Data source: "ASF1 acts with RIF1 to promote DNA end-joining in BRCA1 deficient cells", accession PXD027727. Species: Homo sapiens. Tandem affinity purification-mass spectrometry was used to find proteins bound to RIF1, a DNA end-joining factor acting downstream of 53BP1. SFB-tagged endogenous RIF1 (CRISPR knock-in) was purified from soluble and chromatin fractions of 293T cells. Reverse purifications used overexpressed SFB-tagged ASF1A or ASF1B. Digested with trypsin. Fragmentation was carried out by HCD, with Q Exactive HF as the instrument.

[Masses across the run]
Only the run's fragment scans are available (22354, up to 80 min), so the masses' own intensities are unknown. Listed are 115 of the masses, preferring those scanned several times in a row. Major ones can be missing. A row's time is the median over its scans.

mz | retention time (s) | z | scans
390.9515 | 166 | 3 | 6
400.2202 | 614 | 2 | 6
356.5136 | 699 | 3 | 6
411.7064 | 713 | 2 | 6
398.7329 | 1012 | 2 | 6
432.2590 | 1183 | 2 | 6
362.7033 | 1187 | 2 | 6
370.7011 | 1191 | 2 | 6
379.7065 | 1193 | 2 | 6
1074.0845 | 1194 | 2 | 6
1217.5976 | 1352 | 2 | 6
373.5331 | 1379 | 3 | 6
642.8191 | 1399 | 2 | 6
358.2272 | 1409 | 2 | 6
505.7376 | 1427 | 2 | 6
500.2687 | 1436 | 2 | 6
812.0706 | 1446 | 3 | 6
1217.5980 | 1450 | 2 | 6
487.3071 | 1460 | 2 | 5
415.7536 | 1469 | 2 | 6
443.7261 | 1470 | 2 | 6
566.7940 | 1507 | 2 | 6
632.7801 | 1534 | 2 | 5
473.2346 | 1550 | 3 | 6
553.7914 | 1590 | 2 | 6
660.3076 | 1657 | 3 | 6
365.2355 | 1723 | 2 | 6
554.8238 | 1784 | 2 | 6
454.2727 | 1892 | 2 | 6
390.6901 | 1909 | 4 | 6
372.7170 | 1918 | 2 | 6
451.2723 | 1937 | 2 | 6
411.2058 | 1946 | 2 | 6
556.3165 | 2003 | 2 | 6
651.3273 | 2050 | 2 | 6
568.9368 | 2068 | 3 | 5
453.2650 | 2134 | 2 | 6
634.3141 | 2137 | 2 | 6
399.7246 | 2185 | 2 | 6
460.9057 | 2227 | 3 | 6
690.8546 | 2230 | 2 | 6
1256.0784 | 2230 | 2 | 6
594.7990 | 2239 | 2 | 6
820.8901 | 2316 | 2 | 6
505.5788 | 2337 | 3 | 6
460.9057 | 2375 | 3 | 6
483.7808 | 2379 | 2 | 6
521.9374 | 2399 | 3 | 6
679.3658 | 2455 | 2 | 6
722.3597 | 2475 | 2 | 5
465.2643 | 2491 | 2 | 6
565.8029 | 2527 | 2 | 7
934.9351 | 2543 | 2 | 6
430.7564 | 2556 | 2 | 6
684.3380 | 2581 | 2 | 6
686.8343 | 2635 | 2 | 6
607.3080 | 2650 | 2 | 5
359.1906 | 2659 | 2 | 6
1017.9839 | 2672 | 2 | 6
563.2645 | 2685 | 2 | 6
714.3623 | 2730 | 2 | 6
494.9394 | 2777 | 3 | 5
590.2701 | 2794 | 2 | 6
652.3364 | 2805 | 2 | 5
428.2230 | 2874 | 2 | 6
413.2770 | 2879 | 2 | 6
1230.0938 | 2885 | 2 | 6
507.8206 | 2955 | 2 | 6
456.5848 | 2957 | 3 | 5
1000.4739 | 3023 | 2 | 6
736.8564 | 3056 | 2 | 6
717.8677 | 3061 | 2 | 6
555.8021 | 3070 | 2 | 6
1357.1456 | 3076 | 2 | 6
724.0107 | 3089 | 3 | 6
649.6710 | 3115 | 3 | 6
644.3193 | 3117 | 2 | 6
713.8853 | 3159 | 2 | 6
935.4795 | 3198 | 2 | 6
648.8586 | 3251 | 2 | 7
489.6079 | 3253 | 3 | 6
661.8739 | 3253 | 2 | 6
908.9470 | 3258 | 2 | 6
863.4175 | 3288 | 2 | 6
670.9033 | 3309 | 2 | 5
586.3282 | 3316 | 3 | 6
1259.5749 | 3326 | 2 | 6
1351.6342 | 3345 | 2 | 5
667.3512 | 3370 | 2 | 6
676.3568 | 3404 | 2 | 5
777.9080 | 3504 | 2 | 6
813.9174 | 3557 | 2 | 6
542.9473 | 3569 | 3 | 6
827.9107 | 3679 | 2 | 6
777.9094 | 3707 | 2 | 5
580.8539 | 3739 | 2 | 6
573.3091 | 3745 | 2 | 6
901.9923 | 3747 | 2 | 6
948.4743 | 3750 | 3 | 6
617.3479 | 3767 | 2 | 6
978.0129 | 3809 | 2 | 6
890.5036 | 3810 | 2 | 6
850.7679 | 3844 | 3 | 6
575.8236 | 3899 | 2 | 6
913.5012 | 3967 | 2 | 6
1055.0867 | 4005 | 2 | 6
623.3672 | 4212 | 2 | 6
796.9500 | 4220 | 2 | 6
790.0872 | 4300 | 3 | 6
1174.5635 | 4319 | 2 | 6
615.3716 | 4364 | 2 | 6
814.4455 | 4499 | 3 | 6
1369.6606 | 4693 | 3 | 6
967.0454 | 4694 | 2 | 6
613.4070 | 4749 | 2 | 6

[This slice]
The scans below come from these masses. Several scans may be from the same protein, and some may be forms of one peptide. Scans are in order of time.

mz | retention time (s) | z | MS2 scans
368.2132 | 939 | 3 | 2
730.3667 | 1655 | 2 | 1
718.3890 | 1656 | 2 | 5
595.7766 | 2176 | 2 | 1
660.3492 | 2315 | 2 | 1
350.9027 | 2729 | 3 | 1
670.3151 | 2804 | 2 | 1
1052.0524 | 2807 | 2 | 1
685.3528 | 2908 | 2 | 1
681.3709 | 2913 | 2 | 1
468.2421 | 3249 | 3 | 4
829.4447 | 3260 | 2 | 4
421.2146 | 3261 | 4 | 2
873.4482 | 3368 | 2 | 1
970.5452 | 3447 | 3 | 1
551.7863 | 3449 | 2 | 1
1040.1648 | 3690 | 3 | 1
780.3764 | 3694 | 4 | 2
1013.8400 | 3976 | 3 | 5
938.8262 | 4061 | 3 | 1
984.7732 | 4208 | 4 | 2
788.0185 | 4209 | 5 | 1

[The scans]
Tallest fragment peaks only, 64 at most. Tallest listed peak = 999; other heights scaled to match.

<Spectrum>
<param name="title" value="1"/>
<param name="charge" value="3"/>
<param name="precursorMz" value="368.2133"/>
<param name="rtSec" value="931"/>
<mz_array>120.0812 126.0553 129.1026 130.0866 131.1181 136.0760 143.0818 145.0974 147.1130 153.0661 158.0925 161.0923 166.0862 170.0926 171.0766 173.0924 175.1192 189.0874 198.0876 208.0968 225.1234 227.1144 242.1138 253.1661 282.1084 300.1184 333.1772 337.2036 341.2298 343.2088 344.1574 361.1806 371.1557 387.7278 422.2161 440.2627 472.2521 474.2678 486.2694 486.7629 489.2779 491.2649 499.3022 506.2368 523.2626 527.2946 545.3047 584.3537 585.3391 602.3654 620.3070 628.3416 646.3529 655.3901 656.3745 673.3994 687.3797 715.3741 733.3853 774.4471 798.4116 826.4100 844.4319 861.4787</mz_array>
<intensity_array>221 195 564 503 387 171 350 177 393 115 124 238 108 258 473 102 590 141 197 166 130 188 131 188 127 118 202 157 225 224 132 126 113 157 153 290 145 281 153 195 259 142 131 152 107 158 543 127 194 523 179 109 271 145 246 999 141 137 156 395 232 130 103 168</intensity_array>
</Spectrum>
Candidates:
1. IQSTALRGEK - 0.99
From: Acetyl-CoA carboxylase 1 (ACACA, Q13085)
Peak assignments: 129.1026 y1-18 | 130.0866 y1-17 | 147.1130 y1 | 225.1234 b2-17 | 333.1772 y3 | 337.2036 y6^2 | 341.2298 ALR internal | 387.7278 y7^2 | 472.2521 y4-17 | 486.2694 y9-18^2 | 486.7629 y9-17^2 | 489.2779 y4 | 584.3537 y5-18 | 585.3391 y5-17 | 602.3654 y5 | 655.3901 y6-18 | 656.3745 y6-17 | 673.3994 y6 | 774.4471 y7 | 861.4787 y8

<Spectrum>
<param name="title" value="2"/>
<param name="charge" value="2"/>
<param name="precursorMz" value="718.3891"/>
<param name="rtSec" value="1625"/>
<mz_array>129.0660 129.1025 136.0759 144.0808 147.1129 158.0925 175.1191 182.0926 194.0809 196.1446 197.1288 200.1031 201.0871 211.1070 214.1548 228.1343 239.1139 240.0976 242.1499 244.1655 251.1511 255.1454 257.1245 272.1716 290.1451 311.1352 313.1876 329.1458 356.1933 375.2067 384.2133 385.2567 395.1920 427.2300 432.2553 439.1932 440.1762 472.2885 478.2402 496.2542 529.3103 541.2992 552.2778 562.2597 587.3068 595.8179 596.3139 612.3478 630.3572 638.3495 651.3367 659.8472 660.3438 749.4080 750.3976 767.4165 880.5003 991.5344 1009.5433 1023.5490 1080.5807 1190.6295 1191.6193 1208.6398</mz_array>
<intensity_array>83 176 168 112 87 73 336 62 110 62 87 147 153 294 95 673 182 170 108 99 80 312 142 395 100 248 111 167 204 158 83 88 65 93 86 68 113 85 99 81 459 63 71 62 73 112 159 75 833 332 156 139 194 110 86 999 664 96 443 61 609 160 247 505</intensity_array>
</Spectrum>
Candidates:
1. VQQAELHTGSLPR - 0.99
From: Acetyl-CoA carboxylase 1 (ACACA, Q13085)
Peak assignments: 158.0925 y1-17 | 175.1191 y1 | 200.1031 QA internal | 201.0871 AE internal | 211.1070 b2-17 | 228.1343 b2 | 239.1139 HT internal | 251.1511 LH internal | 255.1454 y2-17 | 257.1245 QQ internal | 272.1716 y2 | 311.1352 QAE-18 internal | 329.1458 QAE internal | 356.1933 b3 | 375.2067 y7-18^2 | 384.2133 y7^2 | 385.2567 y3 | 427.2300 b4 | 472.2885 y4 | 529.3103 y5 | 595.8179 y11-18^2 | 596.3139 y11-17^2 | 612.3478 y6-18 | 630.3572 y6 | 659.8472 y12-18^2 | 660.3438 y12-17^2 | 749.4080 y7-18 | 767.4165 y7 | 880.5003 y8 | 991.5344 y9-18 | 1009.5433 y9 | 1080.5807 y10 | 1190.6295 y11-18 | 1191.6193 y11-17 | 1208.6398 y11

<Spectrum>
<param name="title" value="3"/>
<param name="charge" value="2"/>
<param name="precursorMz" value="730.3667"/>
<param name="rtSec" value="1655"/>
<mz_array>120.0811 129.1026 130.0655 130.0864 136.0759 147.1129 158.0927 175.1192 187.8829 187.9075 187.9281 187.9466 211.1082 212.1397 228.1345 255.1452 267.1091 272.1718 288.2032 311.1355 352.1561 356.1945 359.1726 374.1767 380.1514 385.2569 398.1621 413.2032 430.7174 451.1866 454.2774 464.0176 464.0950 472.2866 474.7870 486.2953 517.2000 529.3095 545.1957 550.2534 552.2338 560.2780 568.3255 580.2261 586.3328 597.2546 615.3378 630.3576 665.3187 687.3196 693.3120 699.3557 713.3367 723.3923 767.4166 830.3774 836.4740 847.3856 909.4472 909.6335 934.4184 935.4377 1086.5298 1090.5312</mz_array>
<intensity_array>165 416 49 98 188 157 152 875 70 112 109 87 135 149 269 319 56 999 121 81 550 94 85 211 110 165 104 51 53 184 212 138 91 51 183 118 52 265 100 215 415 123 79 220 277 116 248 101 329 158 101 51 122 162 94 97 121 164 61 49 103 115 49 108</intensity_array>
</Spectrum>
Against scan 2, this peptide measures about 23.96 Da heavier. Recurring here: scan 2's b3, y1, y2, y3, y4, y5, y6 and y7.
Candidates:
1. VQQAELHTGSLPR and an aluminium ion in place of three protons (+23.958 Da), position not fixed by the fragments - 0.90
From: Acetyl-CoA carboxylase 1 (ACACA, Q13085)
Peak assignments: 158.0927 y1-17 | 175.1192 y1 | 211.1082 b2-17 | 228.1345 b2 | 255.1452 y2-17 | 272.1718 y2 | 356.1945 b3 | 385.2569 y3 | 454.2774 y4-18 | 472.2866 y4 | 529.3095 y5 | 552.2338 a5 | 580.2261 b5 | 630.3576 y6 | 665.3187 a6 | 693.3120 b6 | 767.4166 y7 | 830.3774 b7 | 1086.5298 y10-18

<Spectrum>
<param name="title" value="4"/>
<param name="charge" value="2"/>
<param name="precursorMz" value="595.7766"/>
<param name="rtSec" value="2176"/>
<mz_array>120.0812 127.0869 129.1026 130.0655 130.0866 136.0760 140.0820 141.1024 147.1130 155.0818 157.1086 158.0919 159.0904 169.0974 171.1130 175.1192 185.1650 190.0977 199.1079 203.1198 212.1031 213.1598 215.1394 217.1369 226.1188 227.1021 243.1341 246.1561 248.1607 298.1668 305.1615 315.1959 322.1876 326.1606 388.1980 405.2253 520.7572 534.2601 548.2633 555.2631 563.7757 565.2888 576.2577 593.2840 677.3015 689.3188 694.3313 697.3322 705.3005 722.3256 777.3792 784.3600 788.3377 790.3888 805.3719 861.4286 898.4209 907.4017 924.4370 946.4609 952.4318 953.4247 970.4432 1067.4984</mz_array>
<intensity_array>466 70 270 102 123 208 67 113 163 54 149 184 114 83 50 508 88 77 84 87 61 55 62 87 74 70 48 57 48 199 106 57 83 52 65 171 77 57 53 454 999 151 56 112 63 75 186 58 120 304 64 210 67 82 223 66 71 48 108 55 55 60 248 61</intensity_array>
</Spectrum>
Candidates:
1. RWSYEM(ox)FR - 0.99
From: Acetyl-CoA carboxylase 1 (ACACA, Q13085)
Peak assignments: 120.0812 imm. F | 136.0760 imm. Y | 157.1086 y1-18 | 158.0919 y1-17 | 159.0904 imm. W | 175.1192 y1 | 305.1615 y2-17 | 315.1959 a2 | 322.1876 y2 | 326.1606 b2-17 | 405.2253 y3-64 | 563.7757 p-64^2 | 565.2888 a4 | 576.2577 b4-17 | 593.2840 b4 | 694.3313 a5 | 697.3322 y5-64 | 705.3005 b5-17 | 722.3256 b5 | 784.3600 y6-64 | 952.4318 b7-64 | 970.4432 y7-64

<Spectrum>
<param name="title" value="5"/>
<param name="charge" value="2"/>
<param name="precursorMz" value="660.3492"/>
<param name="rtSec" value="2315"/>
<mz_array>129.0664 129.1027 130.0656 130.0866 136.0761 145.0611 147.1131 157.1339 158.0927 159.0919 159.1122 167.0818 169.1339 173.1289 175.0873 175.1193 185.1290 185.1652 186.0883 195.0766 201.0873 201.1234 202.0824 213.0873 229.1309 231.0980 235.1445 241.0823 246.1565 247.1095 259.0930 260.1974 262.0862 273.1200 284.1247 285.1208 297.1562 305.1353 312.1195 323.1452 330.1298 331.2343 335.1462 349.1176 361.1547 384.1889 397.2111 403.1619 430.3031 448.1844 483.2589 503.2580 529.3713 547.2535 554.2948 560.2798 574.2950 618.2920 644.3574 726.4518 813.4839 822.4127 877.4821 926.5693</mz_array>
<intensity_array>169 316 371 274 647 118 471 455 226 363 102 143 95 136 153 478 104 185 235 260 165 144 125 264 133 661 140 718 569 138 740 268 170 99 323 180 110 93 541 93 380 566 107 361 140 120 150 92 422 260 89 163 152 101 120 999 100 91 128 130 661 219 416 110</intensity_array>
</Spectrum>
Candidates:
1. EEAISNM(ox)VVALK - 0.99
From: Acetyl-CoA carboxylase 1 (ACACA, Q13085) (or a close relative)
Peak assignments: 129.1027 y1-18 | 130.0866 y1-17 | 147.1131 y1 | 231.0980 a2 | 241.0823 b2-18 | 259.0930 b2 | 260.1974 y2 | 312.1195 b3-18 | 330.1298 b3 | 331.2343 y3 | 349.1176 SNM(ox) internal | 361.1547 NM(ox)V internal | 430.3031 y4 | 448.1844 SNM(ox)V internal | 529.3713 y5 | 726.4518 y7-64 | 813.4839 y8-64 | 877.4821 y8 | 926.5693 y9-64

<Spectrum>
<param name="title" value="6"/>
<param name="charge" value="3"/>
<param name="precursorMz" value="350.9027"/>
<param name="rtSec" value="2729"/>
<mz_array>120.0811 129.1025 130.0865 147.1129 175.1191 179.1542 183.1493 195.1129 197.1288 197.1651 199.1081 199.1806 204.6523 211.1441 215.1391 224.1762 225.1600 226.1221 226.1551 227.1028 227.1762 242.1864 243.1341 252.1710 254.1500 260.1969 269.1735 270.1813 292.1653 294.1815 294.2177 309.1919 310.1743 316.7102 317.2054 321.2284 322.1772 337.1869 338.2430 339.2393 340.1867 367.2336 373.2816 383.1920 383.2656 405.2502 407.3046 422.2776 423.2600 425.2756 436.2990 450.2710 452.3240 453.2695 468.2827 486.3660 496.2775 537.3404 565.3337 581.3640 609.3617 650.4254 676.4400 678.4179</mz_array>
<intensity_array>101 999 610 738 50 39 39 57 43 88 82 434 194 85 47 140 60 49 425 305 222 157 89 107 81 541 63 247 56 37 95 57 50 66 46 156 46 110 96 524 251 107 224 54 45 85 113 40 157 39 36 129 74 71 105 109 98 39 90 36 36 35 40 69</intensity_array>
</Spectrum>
Candidates:
1. PKLPELLLK - 0.99
From: Acetyl-CoA carboxylase 1 (ACACA, Q13085)
Peak assignments: 129.1025 y1-18 | 130.0865 y1-17 | 147.1129 y1 | 226.1551 b2 | 242.1864 y2-18 | 260.1969 y2 | 321.2284 b3-18 | 322.1772 LPE-18 internal | 339.2393 b3 | 340.1867 LPE internal | 373.2816 y3 | 453.2695 LPEL internal | 468.2827 KLPE internal | 486.3660 y4 | 537.3404 a5 | 565.3337 b5 | 650.4254 a6 | 678.4179 b6

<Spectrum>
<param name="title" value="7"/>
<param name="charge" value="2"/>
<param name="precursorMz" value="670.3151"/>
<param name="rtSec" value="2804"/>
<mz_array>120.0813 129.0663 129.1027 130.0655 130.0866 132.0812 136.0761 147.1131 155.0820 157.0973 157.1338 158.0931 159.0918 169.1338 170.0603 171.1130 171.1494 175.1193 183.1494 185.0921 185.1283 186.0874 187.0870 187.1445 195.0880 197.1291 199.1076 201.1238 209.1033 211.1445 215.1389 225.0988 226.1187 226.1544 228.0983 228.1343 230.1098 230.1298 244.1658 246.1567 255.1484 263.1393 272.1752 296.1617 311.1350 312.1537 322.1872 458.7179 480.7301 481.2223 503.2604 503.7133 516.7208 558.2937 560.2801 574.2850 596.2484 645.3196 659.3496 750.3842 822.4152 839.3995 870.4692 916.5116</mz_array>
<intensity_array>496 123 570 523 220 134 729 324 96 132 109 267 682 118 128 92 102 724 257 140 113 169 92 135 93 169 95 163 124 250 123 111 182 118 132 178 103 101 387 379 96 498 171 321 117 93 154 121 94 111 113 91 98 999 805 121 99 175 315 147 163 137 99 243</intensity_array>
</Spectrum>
Candidates:
1. WAGWGHASENPK - 0.85
2. something else - 0.15
From: Acetyl-CoA carboxylase 1 (ACACA, Q13085) (or a close relative)
Peak assignments: 129.1027 y1-18 | 130.0866 y1-17 | 147.1131 y1 | 159.0918 imm. W | 226.1544 y2-18 | 230.1298 a2 | 244.1658 y2 | 574.2850 y5 | 645.3196 y6 | 839.3995 y8

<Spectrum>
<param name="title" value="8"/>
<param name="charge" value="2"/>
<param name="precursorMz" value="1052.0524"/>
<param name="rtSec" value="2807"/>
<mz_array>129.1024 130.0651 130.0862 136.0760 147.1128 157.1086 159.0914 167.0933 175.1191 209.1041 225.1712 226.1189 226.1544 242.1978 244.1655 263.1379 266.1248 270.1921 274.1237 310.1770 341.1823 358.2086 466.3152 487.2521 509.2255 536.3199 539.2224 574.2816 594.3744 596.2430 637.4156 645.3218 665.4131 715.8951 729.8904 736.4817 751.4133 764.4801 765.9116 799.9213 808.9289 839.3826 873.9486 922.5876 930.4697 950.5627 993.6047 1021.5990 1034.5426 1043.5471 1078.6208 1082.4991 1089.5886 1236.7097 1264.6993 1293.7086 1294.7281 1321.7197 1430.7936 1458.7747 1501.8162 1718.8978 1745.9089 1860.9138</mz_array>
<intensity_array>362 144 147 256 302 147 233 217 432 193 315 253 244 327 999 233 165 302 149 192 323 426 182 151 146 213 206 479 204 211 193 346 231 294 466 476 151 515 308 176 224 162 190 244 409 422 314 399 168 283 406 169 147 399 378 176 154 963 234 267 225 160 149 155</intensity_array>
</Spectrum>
Compared with scan 7, the neutral mass is about 763.47 Da heavier. Shared peaks include that scan's y1, y2, y5 and y6.
Candidates:
1. RIPVQAVWAGWGHASENPK - 0.99
From: Acetyl-CoA carboxylase 1 (ACACA, Q13085) (or a close relative)
Peak assignments: 129.1024 y1-18 | 130.0862 y1-17 | 147.1128 y1 | 159.0914 imm. W | 209.1041 HA internal | 226.1544 y2-18 | 242.1978 a2 | 244.1655 y2 | 266.1248 GHA internal | 270.1921 b2 | 341.1823 y3-17 | 358.2086 y3 | 466.3152 b4 | 487.2521 y4 | 574.2816 y5 | 594.3744 b5 | 637.4156 a6 | 645.3218 y6 | 665.4131 b6 | 729.8904 b13^2 | 736.4817 a7 | 764.4801 b7 | 799.9213 b15-18^2 | 808.9289 b15^2 | 930.4697 b17^2 | 950.5627 b8 | 993.6047 a9 | 1021.5990 b9 | 1043.5471 p-17^2 | 1078.6208 b10 | 1082.4991 y10 | 1236.7097 a11 | 1264.6993 b11 | 1321.7197 b12 | 1458.7747 b13 | 1745.9089 b16

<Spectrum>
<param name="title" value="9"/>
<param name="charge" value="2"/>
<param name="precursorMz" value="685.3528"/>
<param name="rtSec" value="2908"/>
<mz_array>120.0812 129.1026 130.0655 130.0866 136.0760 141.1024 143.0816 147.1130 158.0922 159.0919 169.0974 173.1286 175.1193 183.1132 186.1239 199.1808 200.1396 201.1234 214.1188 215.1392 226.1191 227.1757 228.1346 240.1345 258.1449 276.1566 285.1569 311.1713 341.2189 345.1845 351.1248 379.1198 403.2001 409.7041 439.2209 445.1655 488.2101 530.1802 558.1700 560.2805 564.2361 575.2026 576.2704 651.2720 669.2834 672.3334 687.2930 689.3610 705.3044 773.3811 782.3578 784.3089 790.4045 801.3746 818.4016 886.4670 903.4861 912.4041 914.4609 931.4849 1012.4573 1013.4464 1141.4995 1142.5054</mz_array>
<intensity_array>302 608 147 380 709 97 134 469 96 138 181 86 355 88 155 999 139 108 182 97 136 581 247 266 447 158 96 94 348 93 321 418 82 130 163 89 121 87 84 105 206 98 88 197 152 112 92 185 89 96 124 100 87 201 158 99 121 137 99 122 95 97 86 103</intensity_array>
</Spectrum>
Candidates:
1. ILNVPQELYEK and an aluminium ion in place of three protons (+23.958 Da), position not fixed by the fragments - 0.90
From: Acetyl-CoA carboxylase 1 (ACACA, Q13085)
Peak assignments: 129.1026 y1-18 | 130.0866 y1-17 | 136.0760 imm. Y | 147.1130 y1 | 186.1239 NV-28 internal | 199.1808 a2 | 200.1396 LN-28 internal | 214.1188 NV internal | 226.1191 PQ internal | 227.1757 b2 | 228.1346 LN internal | 258.1449 y2-18 | 276.1566 y2 | 311.1713 NVP internal | 341.2189 b3 | 379.1198 PQE(al) internal | 439.2209 y3 | 687.2930 y5-18 | 705.3044 y5 | 784.3089 PQE(al)LYE internal | 790.4045 a7 | 801.3746 b7-17 | 818.4016 b7 | 903.4861 a8 | 912.4041 y7-18 | 914.4609 b8-17 | 931.4849 b8 | 1012.4573 y8-17

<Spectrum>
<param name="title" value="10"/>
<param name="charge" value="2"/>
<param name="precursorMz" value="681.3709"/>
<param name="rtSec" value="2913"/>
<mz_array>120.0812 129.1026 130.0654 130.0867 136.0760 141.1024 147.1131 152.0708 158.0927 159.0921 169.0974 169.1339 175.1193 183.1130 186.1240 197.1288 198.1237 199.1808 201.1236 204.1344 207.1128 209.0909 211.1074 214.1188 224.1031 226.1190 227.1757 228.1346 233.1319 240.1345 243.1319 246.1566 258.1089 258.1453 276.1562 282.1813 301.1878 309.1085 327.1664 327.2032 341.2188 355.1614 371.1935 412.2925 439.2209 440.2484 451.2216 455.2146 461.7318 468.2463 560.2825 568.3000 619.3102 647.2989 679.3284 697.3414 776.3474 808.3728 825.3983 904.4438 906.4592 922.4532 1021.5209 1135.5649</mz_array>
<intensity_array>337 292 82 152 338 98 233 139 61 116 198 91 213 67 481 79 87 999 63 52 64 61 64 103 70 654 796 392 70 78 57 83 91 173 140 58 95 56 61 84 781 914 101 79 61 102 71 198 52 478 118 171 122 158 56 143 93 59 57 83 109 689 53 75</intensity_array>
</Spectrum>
Candidates: no confident match

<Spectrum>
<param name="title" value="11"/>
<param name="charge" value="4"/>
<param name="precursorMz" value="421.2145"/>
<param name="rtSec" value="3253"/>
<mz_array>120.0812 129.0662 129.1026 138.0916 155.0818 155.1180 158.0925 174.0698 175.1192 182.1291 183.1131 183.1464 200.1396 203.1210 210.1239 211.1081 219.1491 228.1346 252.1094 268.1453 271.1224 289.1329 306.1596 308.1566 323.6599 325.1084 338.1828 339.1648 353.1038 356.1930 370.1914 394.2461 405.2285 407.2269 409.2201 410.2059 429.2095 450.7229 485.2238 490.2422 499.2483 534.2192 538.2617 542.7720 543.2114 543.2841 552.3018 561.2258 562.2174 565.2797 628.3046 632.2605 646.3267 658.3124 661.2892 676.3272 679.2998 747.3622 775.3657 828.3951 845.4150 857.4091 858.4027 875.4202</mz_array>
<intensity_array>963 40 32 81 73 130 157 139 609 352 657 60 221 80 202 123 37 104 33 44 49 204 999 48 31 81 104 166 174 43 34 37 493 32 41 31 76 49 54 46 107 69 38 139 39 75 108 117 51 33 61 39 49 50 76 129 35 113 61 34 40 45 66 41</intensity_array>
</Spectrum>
Candidates:
1. QVQAEVPGSPIFVMR + an aluminium ion in place of three protons (+23.958 Da) (site open) - 0.90
From: Acetyl-CoA carboxylase 1 (ACACA, Q13085)
Peak assignments: 120.0812 imm. F | 155.0818 PG internal | 158.0925 y1-17 | 175.1192 y1 | 200.1396 a2 | 210.1239 b2-18 | 211.1081 b2-17 | 228.1346 b2 | 289.1329 y2-17 | 306.1596 y2 | 338.1828 b3-18 | 339.1648 b3-17 | 353.1038 QAE(al) internal | 356.1930 b3 | 405.2285 y3 | 409.2201 b4-18 | 410.2059 b4-17 | 552.3018 y4 | 562.2174 b5-18 | 628.3046 y11^2 | 661.2892 b6-18 | 679.2998 b6

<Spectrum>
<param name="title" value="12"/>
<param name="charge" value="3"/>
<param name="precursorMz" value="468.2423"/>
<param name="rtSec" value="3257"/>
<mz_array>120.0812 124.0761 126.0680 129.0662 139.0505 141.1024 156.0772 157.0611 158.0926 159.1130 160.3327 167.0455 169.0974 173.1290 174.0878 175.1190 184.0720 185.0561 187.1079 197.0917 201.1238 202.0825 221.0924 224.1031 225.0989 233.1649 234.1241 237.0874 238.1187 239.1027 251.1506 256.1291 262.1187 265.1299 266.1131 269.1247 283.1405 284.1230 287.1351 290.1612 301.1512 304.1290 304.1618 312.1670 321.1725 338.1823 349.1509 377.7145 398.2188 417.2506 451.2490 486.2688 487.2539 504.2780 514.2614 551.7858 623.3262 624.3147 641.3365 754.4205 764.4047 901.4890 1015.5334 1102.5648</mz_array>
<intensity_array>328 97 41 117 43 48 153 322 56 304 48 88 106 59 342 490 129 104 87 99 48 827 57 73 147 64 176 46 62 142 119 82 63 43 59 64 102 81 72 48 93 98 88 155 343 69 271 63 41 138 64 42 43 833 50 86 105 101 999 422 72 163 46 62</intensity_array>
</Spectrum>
Candidates:
1. NSVSNFLHSLER - 0.99
From: Acetyl-CoA carboxylase 1 (ACACA, Q13085)
Peak assignments: 120.0812 imm. F | 158.0926 y1-17 | 159.1130 SV-28 internal | 169.0974 SV-18 internal | 173.1290 SL-28 internal | 174.0878 a2 | 175.1190 y1 | 184.0720 b2-18 | 185.0561 b2-17 | 187.1079 SV internal | 201.1238 SL internal | 202.0825 b2 | 225.0989 HS internal | 234.1241 NF-28 internal | 251.1506 LH internal | 262.1187 NF internal | 283.1405 b3-18 | 284.1230 b3-17 | 287.1351 y2-17 | 301.1512 b3 | 304.1618 y2 | 312.1670 y5-18^2 | 321.1725 y5^2 | 338.1823 LHS internal | 349.1509 SNF internal | 377.7145 y6^2 | 398.2188 FLH internal | 417.2506 y3 | 451.2490 y7^2 | 486.2688 y4-18 | 487.2539 y4-17 | 504.2780 y4 | 551.7858 y9^2 | 623.3262 y5-18 | 624.3147 y5-17 | 641.3365 y5 | 754.4205 y6 | 901.4890 y7 | 1015.5334 y8 | 1102.5648 y9

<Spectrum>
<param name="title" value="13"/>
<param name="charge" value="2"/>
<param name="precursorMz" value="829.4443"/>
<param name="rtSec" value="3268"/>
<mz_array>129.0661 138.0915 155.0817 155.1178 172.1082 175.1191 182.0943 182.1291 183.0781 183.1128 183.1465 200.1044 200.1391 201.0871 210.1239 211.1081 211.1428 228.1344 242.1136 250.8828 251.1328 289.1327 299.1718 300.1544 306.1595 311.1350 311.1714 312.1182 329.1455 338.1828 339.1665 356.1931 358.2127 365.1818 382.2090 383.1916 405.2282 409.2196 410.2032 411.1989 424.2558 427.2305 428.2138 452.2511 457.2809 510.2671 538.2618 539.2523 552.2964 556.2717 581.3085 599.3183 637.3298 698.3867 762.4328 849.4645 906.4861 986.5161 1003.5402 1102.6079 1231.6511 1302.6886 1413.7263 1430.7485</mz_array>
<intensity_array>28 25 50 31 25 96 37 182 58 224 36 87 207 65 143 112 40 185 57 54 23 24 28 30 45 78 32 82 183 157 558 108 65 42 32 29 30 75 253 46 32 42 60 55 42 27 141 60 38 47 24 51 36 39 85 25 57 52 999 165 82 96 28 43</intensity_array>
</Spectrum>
Against scan 11, the neutral mass is about 23.95 Da lighter. Shared peaks include that scan's b2, b3, y1, y2, y3 and y4.
Candidates:
1. QVQAEVPGSPIFVMR - 0.99
From: Acetyl-CoA carboxylase 1 (ACACA, Q13085)
Peak assignments: 155.0817 PG internal | 172.1082 QA-28 internal | 175.1191 y1 | 183.0781 AE-18 internal | 200.1044 QA internal | 200.1391 a2 | 201.0871 AE internal | 210.1239 b2-18 | 211.1081 b2-17 | 211.1428 PI internal | 228.1344 b2 | 242.1136 PGS internal | 289.1327 y2-17 | 299.1718 VQA internal | 300.1544 AEV internal | 306.1595 y2 | 311.1350 QAE-18 internal | 329.1455 QAE internal | 338.1828 b3-18 | 339.1665 b3-17 | 356.1931 b3 | 358.2127 PIF internal | 383.1916 EVPG internal | 405.2282 y3 | 409.2196 b4-18 | 410.2032 b4-17 | 427.2305 b4 | 428.2138 VQAE internal | 452.2511 PGSPI internal | 457.2809 PIFV internal | 538.2618 b5-18 | 552.2964 y4 | 556.2717 b5 | 599.3183 PGSPIF internal | 637.3298 b6-18 | 762.4328 y6 | 849.4645 y7 | 906.4861 y8 | 986.5161 y9-17 | 1003.5402 y9 | 1102.6079 y10 | 1231.6511 y11 | 1302.6886 y12 | 1413.7263 y13-17 | 1430.7485 y13

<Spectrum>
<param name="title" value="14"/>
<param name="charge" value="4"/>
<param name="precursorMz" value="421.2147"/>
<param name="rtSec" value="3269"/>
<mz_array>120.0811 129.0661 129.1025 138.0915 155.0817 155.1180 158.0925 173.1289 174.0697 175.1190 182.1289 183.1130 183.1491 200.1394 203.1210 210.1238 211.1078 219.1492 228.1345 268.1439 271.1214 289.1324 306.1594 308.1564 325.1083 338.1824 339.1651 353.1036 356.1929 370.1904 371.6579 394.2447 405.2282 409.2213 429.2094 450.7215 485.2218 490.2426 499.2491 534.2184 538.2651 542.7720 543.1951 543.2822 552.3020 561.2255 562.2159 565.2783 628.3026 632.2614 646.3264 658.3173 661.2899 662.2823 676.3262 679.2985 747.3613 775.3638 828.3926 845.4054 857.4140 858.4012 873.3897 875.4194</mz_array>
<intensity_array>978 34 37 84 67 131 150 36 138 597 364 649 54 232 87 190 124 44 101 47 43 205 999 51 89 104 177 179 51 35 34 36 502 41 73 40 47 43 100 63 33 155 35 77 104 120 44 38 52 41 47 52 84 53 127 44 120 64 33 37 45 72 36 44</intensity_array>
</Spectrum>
Same precursor as scan 11 and at about the same time. Shared peaks include that scan's b2, b3, b6, y1, y2, y3, y4 and y11^2.
Candidates:
1. QVQAEVPGSPIFVMR, carrying an aluminium ion in place of three protons (+23.958 Da) at an undetermined site - 0.90
From: Acetyl-CoA carboxylase 1 (ACACA, Q13085)
Peak assignments: 120.0811 imm. F | 155.0817 PG internal | 158.0925 y1-17 | 175.1190 y1 | 200.1394 a2 | 210.1238 b2-18 | 211.1078 b2-17 | 228.1345 b2 | 289.1324 y2-17 | 306.1594 y2 | 338.1824 b3-18 | 339.1651 b3-17 | 353.1036 QAE(al) internal | 356.1929 b3 | 405.2282 y3 | 409.2213 b4-18 | 552.3020 y4 | 562.2159 b5-18 | 628.3026 y11^2 | 661.2899 b6-18 | 679.2985 b6

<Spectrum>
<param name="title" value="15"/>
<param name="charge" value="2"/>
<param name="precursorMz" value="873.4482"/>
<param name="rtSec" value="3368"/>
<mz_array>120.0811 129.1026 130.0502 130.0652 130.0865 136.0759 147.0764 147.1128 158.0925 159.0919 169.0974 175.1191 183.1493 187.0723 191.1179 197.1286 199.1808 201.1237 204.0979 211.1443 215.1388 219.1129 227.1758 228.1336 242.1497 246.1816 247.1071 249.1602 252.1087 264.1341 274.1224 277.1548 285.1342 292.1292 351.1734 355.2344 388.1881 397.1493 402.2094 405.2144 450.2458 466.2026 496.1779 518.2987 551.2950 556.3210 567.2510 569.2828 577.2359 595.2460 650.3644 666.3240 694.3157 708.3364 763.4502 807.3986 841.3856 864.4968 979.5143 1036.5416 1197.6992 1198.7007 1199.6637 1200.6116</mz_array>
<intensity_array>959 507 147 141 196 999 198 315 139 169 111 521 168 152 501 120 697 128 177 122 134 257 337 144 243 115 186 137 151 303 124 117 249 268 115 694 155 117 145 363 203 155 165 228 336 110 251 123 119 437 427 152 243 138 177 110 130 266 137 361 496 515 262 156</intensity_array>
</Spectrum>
Candidates:
1. LIQYIVEDGGHVFAGQ - 0.30
2. something else - 0.70
From: Acetyl-CoA carboxylase 1 (ACACA, Q13085), if the peptide is right
Peak assignments: 120.0811 imm. F | 130.0502 y1-17 | 136.0759 imm. Y | 147.0764 y1 | 187.0723 y2-17 | 199.1808 a2 | 204.0979 y2 | 227.1758 b2 | 252.1087 GGH internal | 355.2344 b3 | 405.2144 IQY internal | 518.2987 b4

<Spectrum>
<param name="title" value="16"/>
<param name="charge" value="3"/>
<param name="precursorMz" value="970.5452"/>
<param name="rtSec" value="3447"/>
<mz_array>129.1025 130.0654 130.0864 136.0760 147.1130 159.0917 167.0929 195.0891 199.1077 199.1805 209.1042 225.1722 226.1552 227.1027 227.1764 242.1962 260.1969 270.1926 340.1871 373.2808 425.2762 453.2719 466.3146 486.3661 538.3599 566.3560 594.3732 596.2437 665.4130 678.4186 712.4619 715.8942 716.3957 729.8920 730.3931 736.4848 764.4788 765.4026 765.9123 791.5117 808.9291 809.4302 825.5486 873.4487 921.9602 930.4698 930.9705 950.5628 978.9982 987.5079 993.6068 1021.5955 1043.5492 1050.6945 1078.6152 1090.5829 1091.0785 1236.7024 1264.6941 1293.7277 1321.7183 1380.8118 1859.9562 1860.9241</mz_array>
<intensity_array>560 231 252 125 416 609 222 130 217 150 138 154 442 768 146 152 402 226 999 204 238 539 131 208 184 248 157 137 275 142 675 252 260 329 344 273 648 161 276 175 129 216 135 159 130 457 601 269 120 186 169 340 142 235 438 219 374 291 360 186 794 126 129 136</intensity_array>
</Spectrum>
Relative to scan 8, the neutral mass is about 806.52 Da heavier. The peaks in common include that scan's b9, b10, b11, b12, b13^2, b15^2, b17^2 and y1. Shifted by that mass: that scan's y2 to 1050.6945 (y9 here), y5 to 1380.8118 (y12 here).
Candidates:
1. RIPVQAVWAGWGHASENPKLPELLLK - 0.99
From: Acetyl-CoA carboxylase 1 (ACACA, Q13085)
Peak assignments: 129.1025 y1-18 | 130.0864 y1-17 | 147.1130 y1 | 159.0917 imm. W | 167.0929 GH-28 internal | 195.0891 GH internal | 199.1077 PE-28 internal | 199.1805 LL-28 internal | 209.1042 HA internal | 226.1552 PK internal | 227.1027 PE internal | 227.1764 LL internal | 242.1962 a2 | 260.1969 y2 | 270.1926 b2 | 340.1871 LPE internal | 373.2808 y3 | 453.2719 LPEL internal | 466.3146 b4 | 486.3661 y4 | 566.3560 PELLL internal | 594.3732 b5 | 665.4130 b6 | 678.4186 PKLPEL internal | 712.4619 y6 | 729.8920 b13^2 | 730.3931 b13^2 iso1 | 736.4848 a7 | 764.4788 b7 | 808.9291 b15^2 | 809.4302 b15^2 iso1 | 825.5486 y7 | 873.4487 b16^2 | 921.9602 b17-17^2 | 930.4698 b17^2 | 930.9705 b17^2 iso1 | 950.5628 b8 | 978.9982 b18^2 | 993.6068 a9 | 1021.5955 b9 | 1050.6945 y9 | 1078.6152 b10 | 1090.5829 b20-18^2 | 1091.0785 b20-17^2 | 1236.7024 a11 | 1264.6941 b11 | 1293.7277 a12 | 1321.7183 b12 | 1380.8118 y12

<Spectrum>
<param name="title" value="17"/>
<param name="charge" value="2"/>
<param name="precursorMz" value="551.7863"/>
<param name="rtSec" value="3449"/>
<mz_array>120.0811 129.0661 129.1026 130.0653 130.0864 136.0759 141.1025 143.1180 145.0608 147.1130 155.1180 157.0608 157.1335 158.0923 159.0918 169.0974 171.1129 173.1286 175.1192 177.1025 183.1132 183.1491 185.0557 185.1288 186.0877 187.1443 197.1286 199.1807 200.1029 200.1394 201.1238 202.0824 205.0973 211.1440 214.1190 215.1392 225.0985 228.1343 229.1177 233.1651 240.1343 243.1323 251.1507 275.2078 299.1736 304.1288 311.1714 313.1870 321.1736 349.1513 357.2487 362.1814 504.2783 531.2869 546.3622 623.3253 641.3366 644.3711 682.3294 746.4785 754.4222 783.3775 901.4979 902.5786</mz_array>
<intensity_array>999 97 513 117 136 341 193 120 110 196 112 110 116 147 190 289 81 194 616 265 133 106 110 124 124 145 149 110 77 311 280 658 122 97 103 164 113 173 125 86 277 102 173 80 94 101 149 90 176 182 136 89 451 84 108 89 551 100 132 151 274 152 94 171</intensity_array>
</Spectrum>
Relative to scan 12, the neutral mass is about 300.15 Da lighter. Shared peaks include that scan's y1, y4, y5, y5^2, y6 and y7.
Candidates:
1. SNFLHSLER - 0.99
From: Acetyl-CoA carboxylase 1 (ACACA, Q13085)
Peak assignments: 120.0811 imm. F | 158.0923 y1-17 | 175.1192 y1 | 185.0557 b2-17 | 202.0824 b2 | 321.1736 y5^2 | 349.1513 b3 | 504.2783 y4 | 623.3253 y5-18 | 641.3366 y5 | 754.4222 y6 | 901.4979 y7

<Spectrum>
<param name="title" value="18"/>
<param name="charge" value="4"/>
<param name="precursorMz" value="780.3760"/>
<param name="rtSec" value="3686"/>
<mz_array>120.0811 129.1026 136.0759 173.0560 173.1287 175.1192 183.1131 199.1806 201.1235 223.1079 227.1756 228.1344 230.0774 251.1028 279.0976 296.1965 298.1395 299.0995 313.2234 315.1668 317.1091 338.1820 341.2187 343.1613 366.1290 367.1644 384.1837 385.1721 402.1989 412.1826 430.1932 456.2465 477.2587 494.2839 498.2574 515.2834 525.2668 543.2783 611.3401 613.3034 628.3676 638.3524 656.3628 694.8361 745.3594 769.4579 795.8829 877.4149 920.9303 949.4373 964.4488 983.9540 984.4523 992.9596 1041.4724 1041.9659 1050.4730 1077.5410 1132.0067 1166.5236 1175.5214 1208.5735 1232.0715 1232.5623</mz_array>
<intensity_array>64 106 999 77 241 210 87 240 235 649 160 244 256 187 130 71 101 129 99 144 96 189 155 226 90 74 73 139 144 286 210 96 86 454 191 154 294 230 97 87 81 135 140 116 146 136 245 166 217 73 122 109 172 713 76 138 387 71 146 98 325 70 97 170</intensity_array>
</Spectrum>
Candidates:
1. LSDGGLLLSYDGSSYTTYMKEEVDRYR - 0.99
From: Acetyl-CoA carboxylase 1 (ACACA, Q13085)
Peak assignments: 136.0759 imm. Y | 173.0560 DG internal | 173.1287 a2 | 175.1192 y1 | 183.1131 b2-18 | 199.1806 LL-28 internal | 201.1235 b2 | 223.1079 SY-28 internal | 227.1756 LL internal | 228.1344 GGL internal | 230.0774 DGG internal | 251.1028 SY internal | 279.0976 YD internal | 298.1395 b3-18 | 317.1091 SDGG internal | 338.1820 y2 | 341.2187 GGLL internal | 343.1613 DGGL internal | 366.1290 SYD internal | 402.1989 a5 | 412.1826 b5-18 | 430.1932 b5 | 477.2587 y3-17 | 494.2839 y3 | 515.2834 a6 | 525.2668 b6-18 | 543.2783 b6 | 613.3034 y9^2 | 628.3676 a7 | 638.3524 b7-18 | 656.3628 b7 | 694.8361 y10^2 | 745.3594 y11^2 | 795.8829 y12^2 | 877.4149 y13^2 | 920.9303 y14^2 | 949.4373 y7-17 | 964.4488 y15^2 | 983.9540 y16-18^2 | 984.4523 y16-17^2 | 992.9596 y16^2 | 1041.4724 y17-18^2 | 1041.9659 y17-17^2 | 1050.4730 y17^2 | 1077.5410 y8-17 | 1132.0067 y18^2 | 1166.5236 y19-18^2 | 1175.5214 y19^2 | 1208.5735 y9-17 | 1232.0715 y20^2

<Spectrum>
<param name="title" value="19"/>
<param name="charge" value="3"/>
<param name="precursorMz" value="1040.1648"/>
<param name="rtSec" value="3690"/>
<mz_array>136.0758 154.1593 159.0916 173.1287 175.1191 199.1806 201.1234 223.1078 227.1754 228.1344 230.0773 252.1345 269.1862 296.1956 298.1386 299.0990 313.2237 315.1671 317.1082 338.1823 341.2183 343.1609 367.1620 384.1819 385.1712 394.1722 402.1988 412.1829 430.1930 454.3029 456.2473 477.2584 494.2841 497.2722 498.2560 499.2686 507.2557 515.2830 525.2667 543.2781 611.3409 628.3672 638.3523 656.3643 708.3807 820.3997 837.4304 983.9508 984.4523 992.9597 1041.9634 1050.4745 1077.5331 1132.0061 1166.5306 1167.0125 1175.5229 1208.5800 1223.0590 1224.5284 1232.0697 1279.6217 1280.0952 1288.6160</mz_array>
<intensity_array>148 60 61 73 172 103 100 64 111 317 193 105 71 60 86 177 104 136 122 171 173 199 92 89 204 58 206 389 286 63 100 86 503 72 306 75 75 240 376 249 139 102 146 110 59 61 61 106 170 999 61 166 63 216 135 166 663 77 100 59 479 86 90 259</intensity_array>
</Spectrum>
The same neutral mass as scan 18, at another charge and at about the same time. Shared peaks include that scan's y1, y2, y3, y16^2, y17^2, y18^2, y19^2 and y20^2.
Candidates:
1. LSDGGLLLSYDGSSYTTYMKEEVDRYR - 0.99
From: Acetyl-CoA carboxylase 1 (ACACA, Q13085)
Peak assignments: 136.0758 imm. Y | 173.1287 a2 | 175.1191 y1 | 199.1806 LL-28 internal | 201.1234 b2 | 227.1754 LL internal | 228.1344 GGL internal | 230.0773 DGG internal | 298.1386 b3-18 | 317.1082 SDGG internal | 338.1823 y2 | 341.2183 GGLL internal | 343.1609 DGGL internal | 402.1988 a5 | 412.1829 b5-18 | 430.1930 b5 | 477.2584 y3-17 | 494.2841 y3 | 515.2830 a6 | 525.2667 b6-18 | 543.2781 b6 | 628.3672 a7 | 638.3523 b7-18 | 656.3643 b7 | 708.3807 y5 | 820.3997 y6-17 | 837.4304 y6 | 983.9508 y16-18^2 | 984.4523 y16-17^2 | 992.9597 y16^2 | 1041.9634 y17-17^2 | 1050.4745 y17^2 | 1077.5331 y8-17 | 1132.0061 y18^2 | 1167.0125 y19-17^2 | 1175.5229 y19^2 | 1208.5800 y9-17 | 1223.0590 y20-18^2 | 1232.0697 y20^2 | 1280.0952 y21-17^2 | 1288.6160 y21^2

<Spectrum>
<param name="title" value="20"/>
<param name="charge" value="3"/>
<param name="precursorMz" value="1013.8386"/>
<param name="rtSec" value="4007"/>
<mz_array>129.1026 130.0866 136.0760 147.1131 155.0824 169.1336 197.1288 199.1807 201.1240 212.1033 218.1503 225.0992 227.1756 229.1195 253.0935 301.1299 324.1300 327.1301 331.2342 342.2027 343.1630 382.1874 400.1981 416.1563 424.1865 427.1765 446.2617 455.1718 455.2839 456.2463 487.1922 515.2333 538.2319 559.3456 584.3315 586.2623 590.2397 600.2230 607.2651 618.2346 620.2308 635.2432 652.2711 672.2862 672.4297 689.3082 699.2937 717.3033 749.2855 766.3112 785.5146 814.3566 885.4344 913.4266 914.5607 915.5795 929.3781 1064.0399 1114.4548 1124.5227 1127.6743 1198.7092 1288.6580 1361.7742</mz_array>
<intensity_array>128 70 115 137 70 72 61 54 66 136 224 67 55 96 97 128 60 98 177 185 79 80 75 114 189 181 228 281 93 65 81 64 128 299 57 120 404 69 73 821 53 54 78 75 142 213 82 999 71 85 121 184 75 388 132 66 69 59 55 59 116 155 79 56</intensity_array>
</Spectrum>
Candidates:
1. MADHYVPVPGGPNNN(deam)NYANVELILDIAK - 0.25
2. MADHYVPVPGGPNN(deam)NNYANVELILDIAK - 0.25
3. MADHYVPVPGGPNNNN(deam)YANVELILDIAK - 0.20
4. MADHYVPVPGGPN(deam)NNNYANVELILDIAK - 0.20
From: Acetyl-CoA carboxylase 1 (ACACA, Q13085)
Peak assignments (best match): 129.1026 y1-18 | 130.0866 y1-17 | 136.0760 imm. Y | 147.1131 y1 | 155.0824 PG internal | 169.1336 VP-28 internal | 197.1288 VP internal | 199.1807 LI-28 internal | 201.1240 y2-17 | 212.1033 PN internal | 218.1503 y2 | 225.0992 DH-28 internal | 227.1756 LI internal | 229.1195 VE internal | 253.0935 DH internal | 301.1299 HY internal | 324.1300 ADH internal | 331.2342 y3 | 342.2027 VEL internal | 343.1630 NVE internal | 400.1981 HYV internal | 416.1563 DHY internal | 427.1765 a4 | 446.2617 y4 | 455.1718 b4 | 455.2839 VELI internal | 456.2463 NVEL internal | 487.1922 ADHY internal | 559.3456 y5 | 590.2397 a5 | 600.2230 b5-18 | 618.2346 b5 | 672.4297 y6 | 689.3082 a6 | 699.2937 b6-18 | 717.3033 b6 | 785.5146 y7 | 814.3566 b7 | 885.4344 a8 | 913.4266 b8 | 914.5607 y8 | 1064.0399 y20^2 | 1124.5227 b11 | 1127.6743 y10 | 1198.7092 y11 | 1361.7742 y12

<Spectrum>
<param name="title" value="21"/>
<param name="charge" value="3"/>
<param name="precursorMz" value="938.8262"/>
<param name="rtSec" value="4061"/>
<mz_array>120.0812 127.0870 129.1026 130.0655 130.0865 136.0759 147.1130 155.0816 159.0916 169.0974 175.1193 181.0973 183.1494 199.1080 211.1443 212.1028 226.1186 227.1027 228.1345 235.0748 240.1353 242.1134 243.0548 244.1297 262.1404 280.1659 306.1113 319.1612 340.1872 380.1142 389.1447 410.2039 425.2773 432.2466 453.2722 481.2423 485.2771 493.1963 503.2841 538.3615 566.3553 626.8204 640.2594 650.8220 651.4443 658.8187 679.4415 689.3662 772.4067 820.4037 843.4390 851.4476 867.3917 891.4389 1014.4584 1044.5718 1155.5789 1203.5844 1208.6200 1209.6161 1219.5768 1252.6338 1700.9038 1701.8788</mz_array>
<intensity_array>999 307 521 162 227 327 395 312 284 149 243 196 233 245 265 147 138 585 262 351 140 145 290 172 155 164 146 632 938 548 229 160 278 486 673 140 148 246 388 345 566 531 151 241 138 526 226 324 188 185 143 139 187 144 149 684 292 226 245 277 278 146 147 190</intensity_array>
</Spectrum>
Candidates:
1. LPELLLKNGIAFM(ox)GPPSQAMWALGDK at M+1 - 0.65
2. LPELLLKN(deam)GIAFMGPPSQAM(ox)WALGDK - 0.10
3. LPELLLKNGIAFMGP(ox)PSQAMWALGDK at M+1 - 0.05
4. LPELLLKNGIAFMGPP(ox)SQAMWALGDK at M+1 - 0.05
From: Acetyl-CoA carboxylase 1 (ACACA, Q13085)
Peak assignments (best match): 120.0812 imm. F | 127.0870 GP-28 internal | 129.1026 y1-18 | 130.0865 y1-17 | 147.1130 y1 | 155.0816 GP internal | 159.0916 imm. W | 183.1494 a2 | 199.1080 PE-28 internal | 211.1443 b2 | 227.1027 PE internal | 244.1297 y2-18 | 262.1404 y2 | 319.1612 y3 | 340.1872 b3 | 410.2039 PPSQ internal | 425.2773 a4 | 432.2466 y4 | 453.2722 b4 | 481.2423 PPSQA internal | 485.2771 y5-18 | 503.2841 y5 | 538.3615 a5 | 566.3553 b5 | 650.8220 y12^2 | 651.4443 a6 | 679.4415 b6 | 689.3662 y6 | 820.4037 y7 | 891.4389 y8 | 1203.5844 y11

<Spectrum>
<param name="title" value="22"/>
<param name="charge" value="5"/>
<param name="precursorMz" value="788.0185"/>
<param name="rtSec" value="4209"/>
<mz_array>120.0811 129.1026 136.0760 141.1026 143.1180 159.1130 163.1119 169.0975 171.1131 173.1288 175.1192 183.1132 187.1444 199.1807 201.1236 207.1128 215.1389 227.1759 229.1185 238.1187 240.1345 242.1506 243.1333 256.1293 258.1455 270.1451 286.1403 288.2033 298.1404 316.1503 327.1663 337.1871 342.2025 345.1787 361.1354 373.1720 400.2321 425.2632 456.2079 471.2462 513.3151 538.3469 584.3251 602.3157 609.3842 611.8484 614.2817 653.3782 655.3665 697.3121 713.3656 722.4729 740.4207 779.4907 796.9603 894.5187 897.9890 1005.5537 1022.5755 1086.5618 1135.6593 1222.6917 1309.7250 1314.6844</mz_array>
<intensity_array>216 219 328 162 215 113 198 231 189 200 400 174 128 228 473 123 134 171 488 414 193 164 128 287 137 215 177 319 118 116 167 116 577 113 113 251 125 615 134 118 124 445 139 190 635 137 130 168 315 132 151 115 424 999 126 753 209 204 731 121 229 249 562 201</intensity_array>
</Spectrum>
Candidates:
1. LDLLEEKEGSLSPASVGSDTLSDLGISSLQDGLALHIR - 0.99
From: Acetyl-CoA carboxylase 1 (ACACA, Q13085)
Peak assignments: 141.1026 PA-28 internal | 143.1180 LG-28 internal | 169.0975 PA internal | 171.1131 LG internal | 175.1192 y1 | 187.1444 TL-28 internal | 199.1807 LL-28 internal | 201.1236 a2 | 215.1389 TL internal | 227.1759 LL internal | 229.1185 b2 | 238.1187 SPA-18 internal | 240.1345 EK-18 internal | 242.1506 LQ internal | 243.1333 LE internal | 256.1293 SPA internal | 258.1455 EK internal | 286.1403 DLG internal | 288.2033 y2 | 298.1404 LSD-18 internal | 316.1503 LSD internal | 342.2025 b3 | 345.1787 GSLS internal | 361.1354 GSDT internal | 373.1720 SDLG internal | 425.2632 y3 | 471.2462 DLLE internal | 538.3469 y4 | 584.3251 b5 | 609.3842 y5 | 611.8484 y11^2 | 655.3665 y12^2 | 713.3656 b6 | 722.4729 y6 | 740.4207 y14^2 | 779.4907 y7 | 796.9603 y15^2 | 894.5187 y8 | 897.9890 y17^2 | 1005.5537 y9-17 | 1022.5755 y9 | 1135.6593 y10 | 1222.6917 y11 | 1309.7250 y12 | 1314.6844 b12

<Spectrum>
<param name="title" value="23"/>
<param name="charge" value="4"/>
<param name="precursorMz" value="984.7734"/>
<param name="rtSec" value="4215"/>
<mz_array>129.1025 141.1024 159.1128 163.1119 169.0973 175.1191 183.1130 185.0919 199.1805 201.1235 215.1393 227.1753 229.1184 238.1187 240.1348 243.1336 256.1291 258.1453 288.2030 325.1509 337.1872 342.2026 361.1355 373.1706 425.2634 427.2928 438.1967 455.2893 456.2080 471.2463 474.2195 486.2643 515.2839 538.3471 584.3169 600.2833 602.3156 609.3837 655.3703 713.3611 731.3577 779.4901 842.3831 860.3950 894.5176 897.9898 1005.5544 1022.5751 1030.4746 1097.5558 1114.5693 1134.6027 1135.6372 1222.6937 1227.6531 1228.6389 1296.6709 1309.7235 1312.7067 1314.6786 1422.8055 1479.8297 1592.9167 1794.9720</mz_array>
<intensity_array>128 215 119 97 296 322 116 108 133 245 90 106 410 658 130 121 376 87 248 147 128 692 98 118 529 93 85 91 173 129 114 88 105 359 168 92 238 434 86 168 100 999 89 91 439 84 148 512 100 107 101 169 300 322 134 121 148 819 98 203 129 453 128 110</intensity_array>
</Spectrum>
The same neutral mass as scan 22, at another charge and at about the same time. The peaks in common include that scan's y5, y7, y8, y9, y11, y12, y12^2 and y17^2.
Candidates:
1. LDLLEEKEGSLSPASVGSDTLSDLGISSLQDGLALHIR - 0.99
From: Acetyl-CoA carboxylase 1 (ACACA, Q13085)
Peak assignments: 141.1024 PA-28 internal | 169.0973 PA internal | 175.1191 y1 | 185.0919 SP internal | 199.1805 LL-28 internal | 201.1235 a2 | 215.1393 TL internal | 227.1753 LL internal | 229.1184 b2 | 238.1187 SPA-18 internal | 240.1348 EK-18 internal | 243.1336 LE internal | 256.1291 SPA internal | 258.1453 EK internal | 288.2030 y2 | 342.2026 b3 | 361.1355 GSDT internal | 373.1706 SDLG internal | 425.2634 y3 | 427.2928 a4 | 455.2893 b4 | 471.2463 DLLE internal | 538.3471 y4 | 609.3837 y5 | 655.3703 y12^2 | 779.4901 y7 | 894.5176 y8 | 897.9898 y17^2 | 1005.5544 y9-17 | 1022.5751 y9 | 1114.5693 b10 | 1134.6027 y22^2 | 1222.6937 y11 | 1227.6531 b11 | 1296.6709 b12-18 | 1309.7235 y12 | 1314.6786 b12 | 1422.8055 y13 | 1479.8297 y14 | 1592.9167 y15 | 1794.9720 y17

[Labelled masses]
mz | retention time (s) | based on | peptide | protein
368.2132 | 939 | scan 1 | IQSTALRGEK | ACACA
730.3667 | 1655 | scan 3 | VQQAELHTGSLPR with an aluminium ion in place of three protons (+23.958 Da) (unlocalised) | ACACA
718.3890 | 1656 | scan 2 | VQQAELHTGSLPR | ACACA
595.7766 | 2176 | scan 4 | RWSYEM(ox)FR | ACACA
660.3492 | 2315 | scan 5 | EEAISNM(ox)VVALK | ACACA (or a close relative)
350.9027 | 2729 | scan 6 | PKLPELLLK | ACACA
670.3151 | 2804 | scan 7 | WAGWGHASENPK | ACACA (or a close relative)
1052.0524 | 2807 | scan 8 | RIPVQAVWAGWGHASENPK | ACACA (or a close relative)
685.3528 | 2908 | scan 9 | ILNVPQELYEK and an aluminium ion in place of three protons (+23.958 Da), position not fixed by the fragments | ACACA
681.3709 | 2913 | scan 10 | not assigned | -
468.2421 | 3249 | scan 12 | NSVSNFLHSLER | ACACA
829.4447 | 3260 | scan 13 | QVQAEVPGSPIFVMR | ACACA
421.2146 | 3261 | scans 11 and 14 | QVQAEVPGSPIFVMR and an aluminium ion in place of three protons (+23.958 Da), position not fixed by the fragments | ACACA
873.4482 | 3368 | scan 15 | LIQYIVEDGGHVFAGQ (only a guess) | ACACA, if the peptide is right
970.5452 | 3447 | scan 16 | RIPVQAVWAGWGHASENPKLPELLLK | ACACA
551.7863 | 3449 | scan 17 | SNFLHSLER | ACACA
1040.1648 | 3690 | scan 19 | LSDGGLLLSYDGSSYTTYMKEEVDRYR | ACACA
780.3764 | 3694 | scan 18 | LSDGGLLLSYDGSSYTTYMKEEVDRYR | ACACA
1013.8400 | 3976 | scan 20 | MADHYVPVPGGPNNN(deam)NYANVELILDIAK (site uncertain) | ACACA
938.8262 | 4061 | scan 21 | LPELLLKNGIAFM(ox)GPPSQAMWALGDK at M+1 (modification uncertain) | ACACA
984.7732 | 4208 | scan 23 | LDLLEEKEGSLSPASVGSDTLSDLGISSLQDGLALHIR | ACACA
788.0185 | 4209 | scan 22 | LDLLEEKEGSLSPASVGSDTLSDLGISSLQDGLALHIR | ACACA

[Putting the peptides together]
- Scans 1, 2, 3, 4, 5, 6, 7, 8, 9, 11, 12, 13, 14, 16, 17, 18, 19, 20, 21, 22 and 23: 16 peptides of Acetyl-CoA carboxylase 1 (ACACA, Q13085). These scans cover residues 39-76, 139-146, 171-243, 278-288, 336-350, 568-579, 646-657, 709-735 and 826-848 of its 2346 residues. 3 of the peptides could also come from a close relative. Scan 15 may belong here too.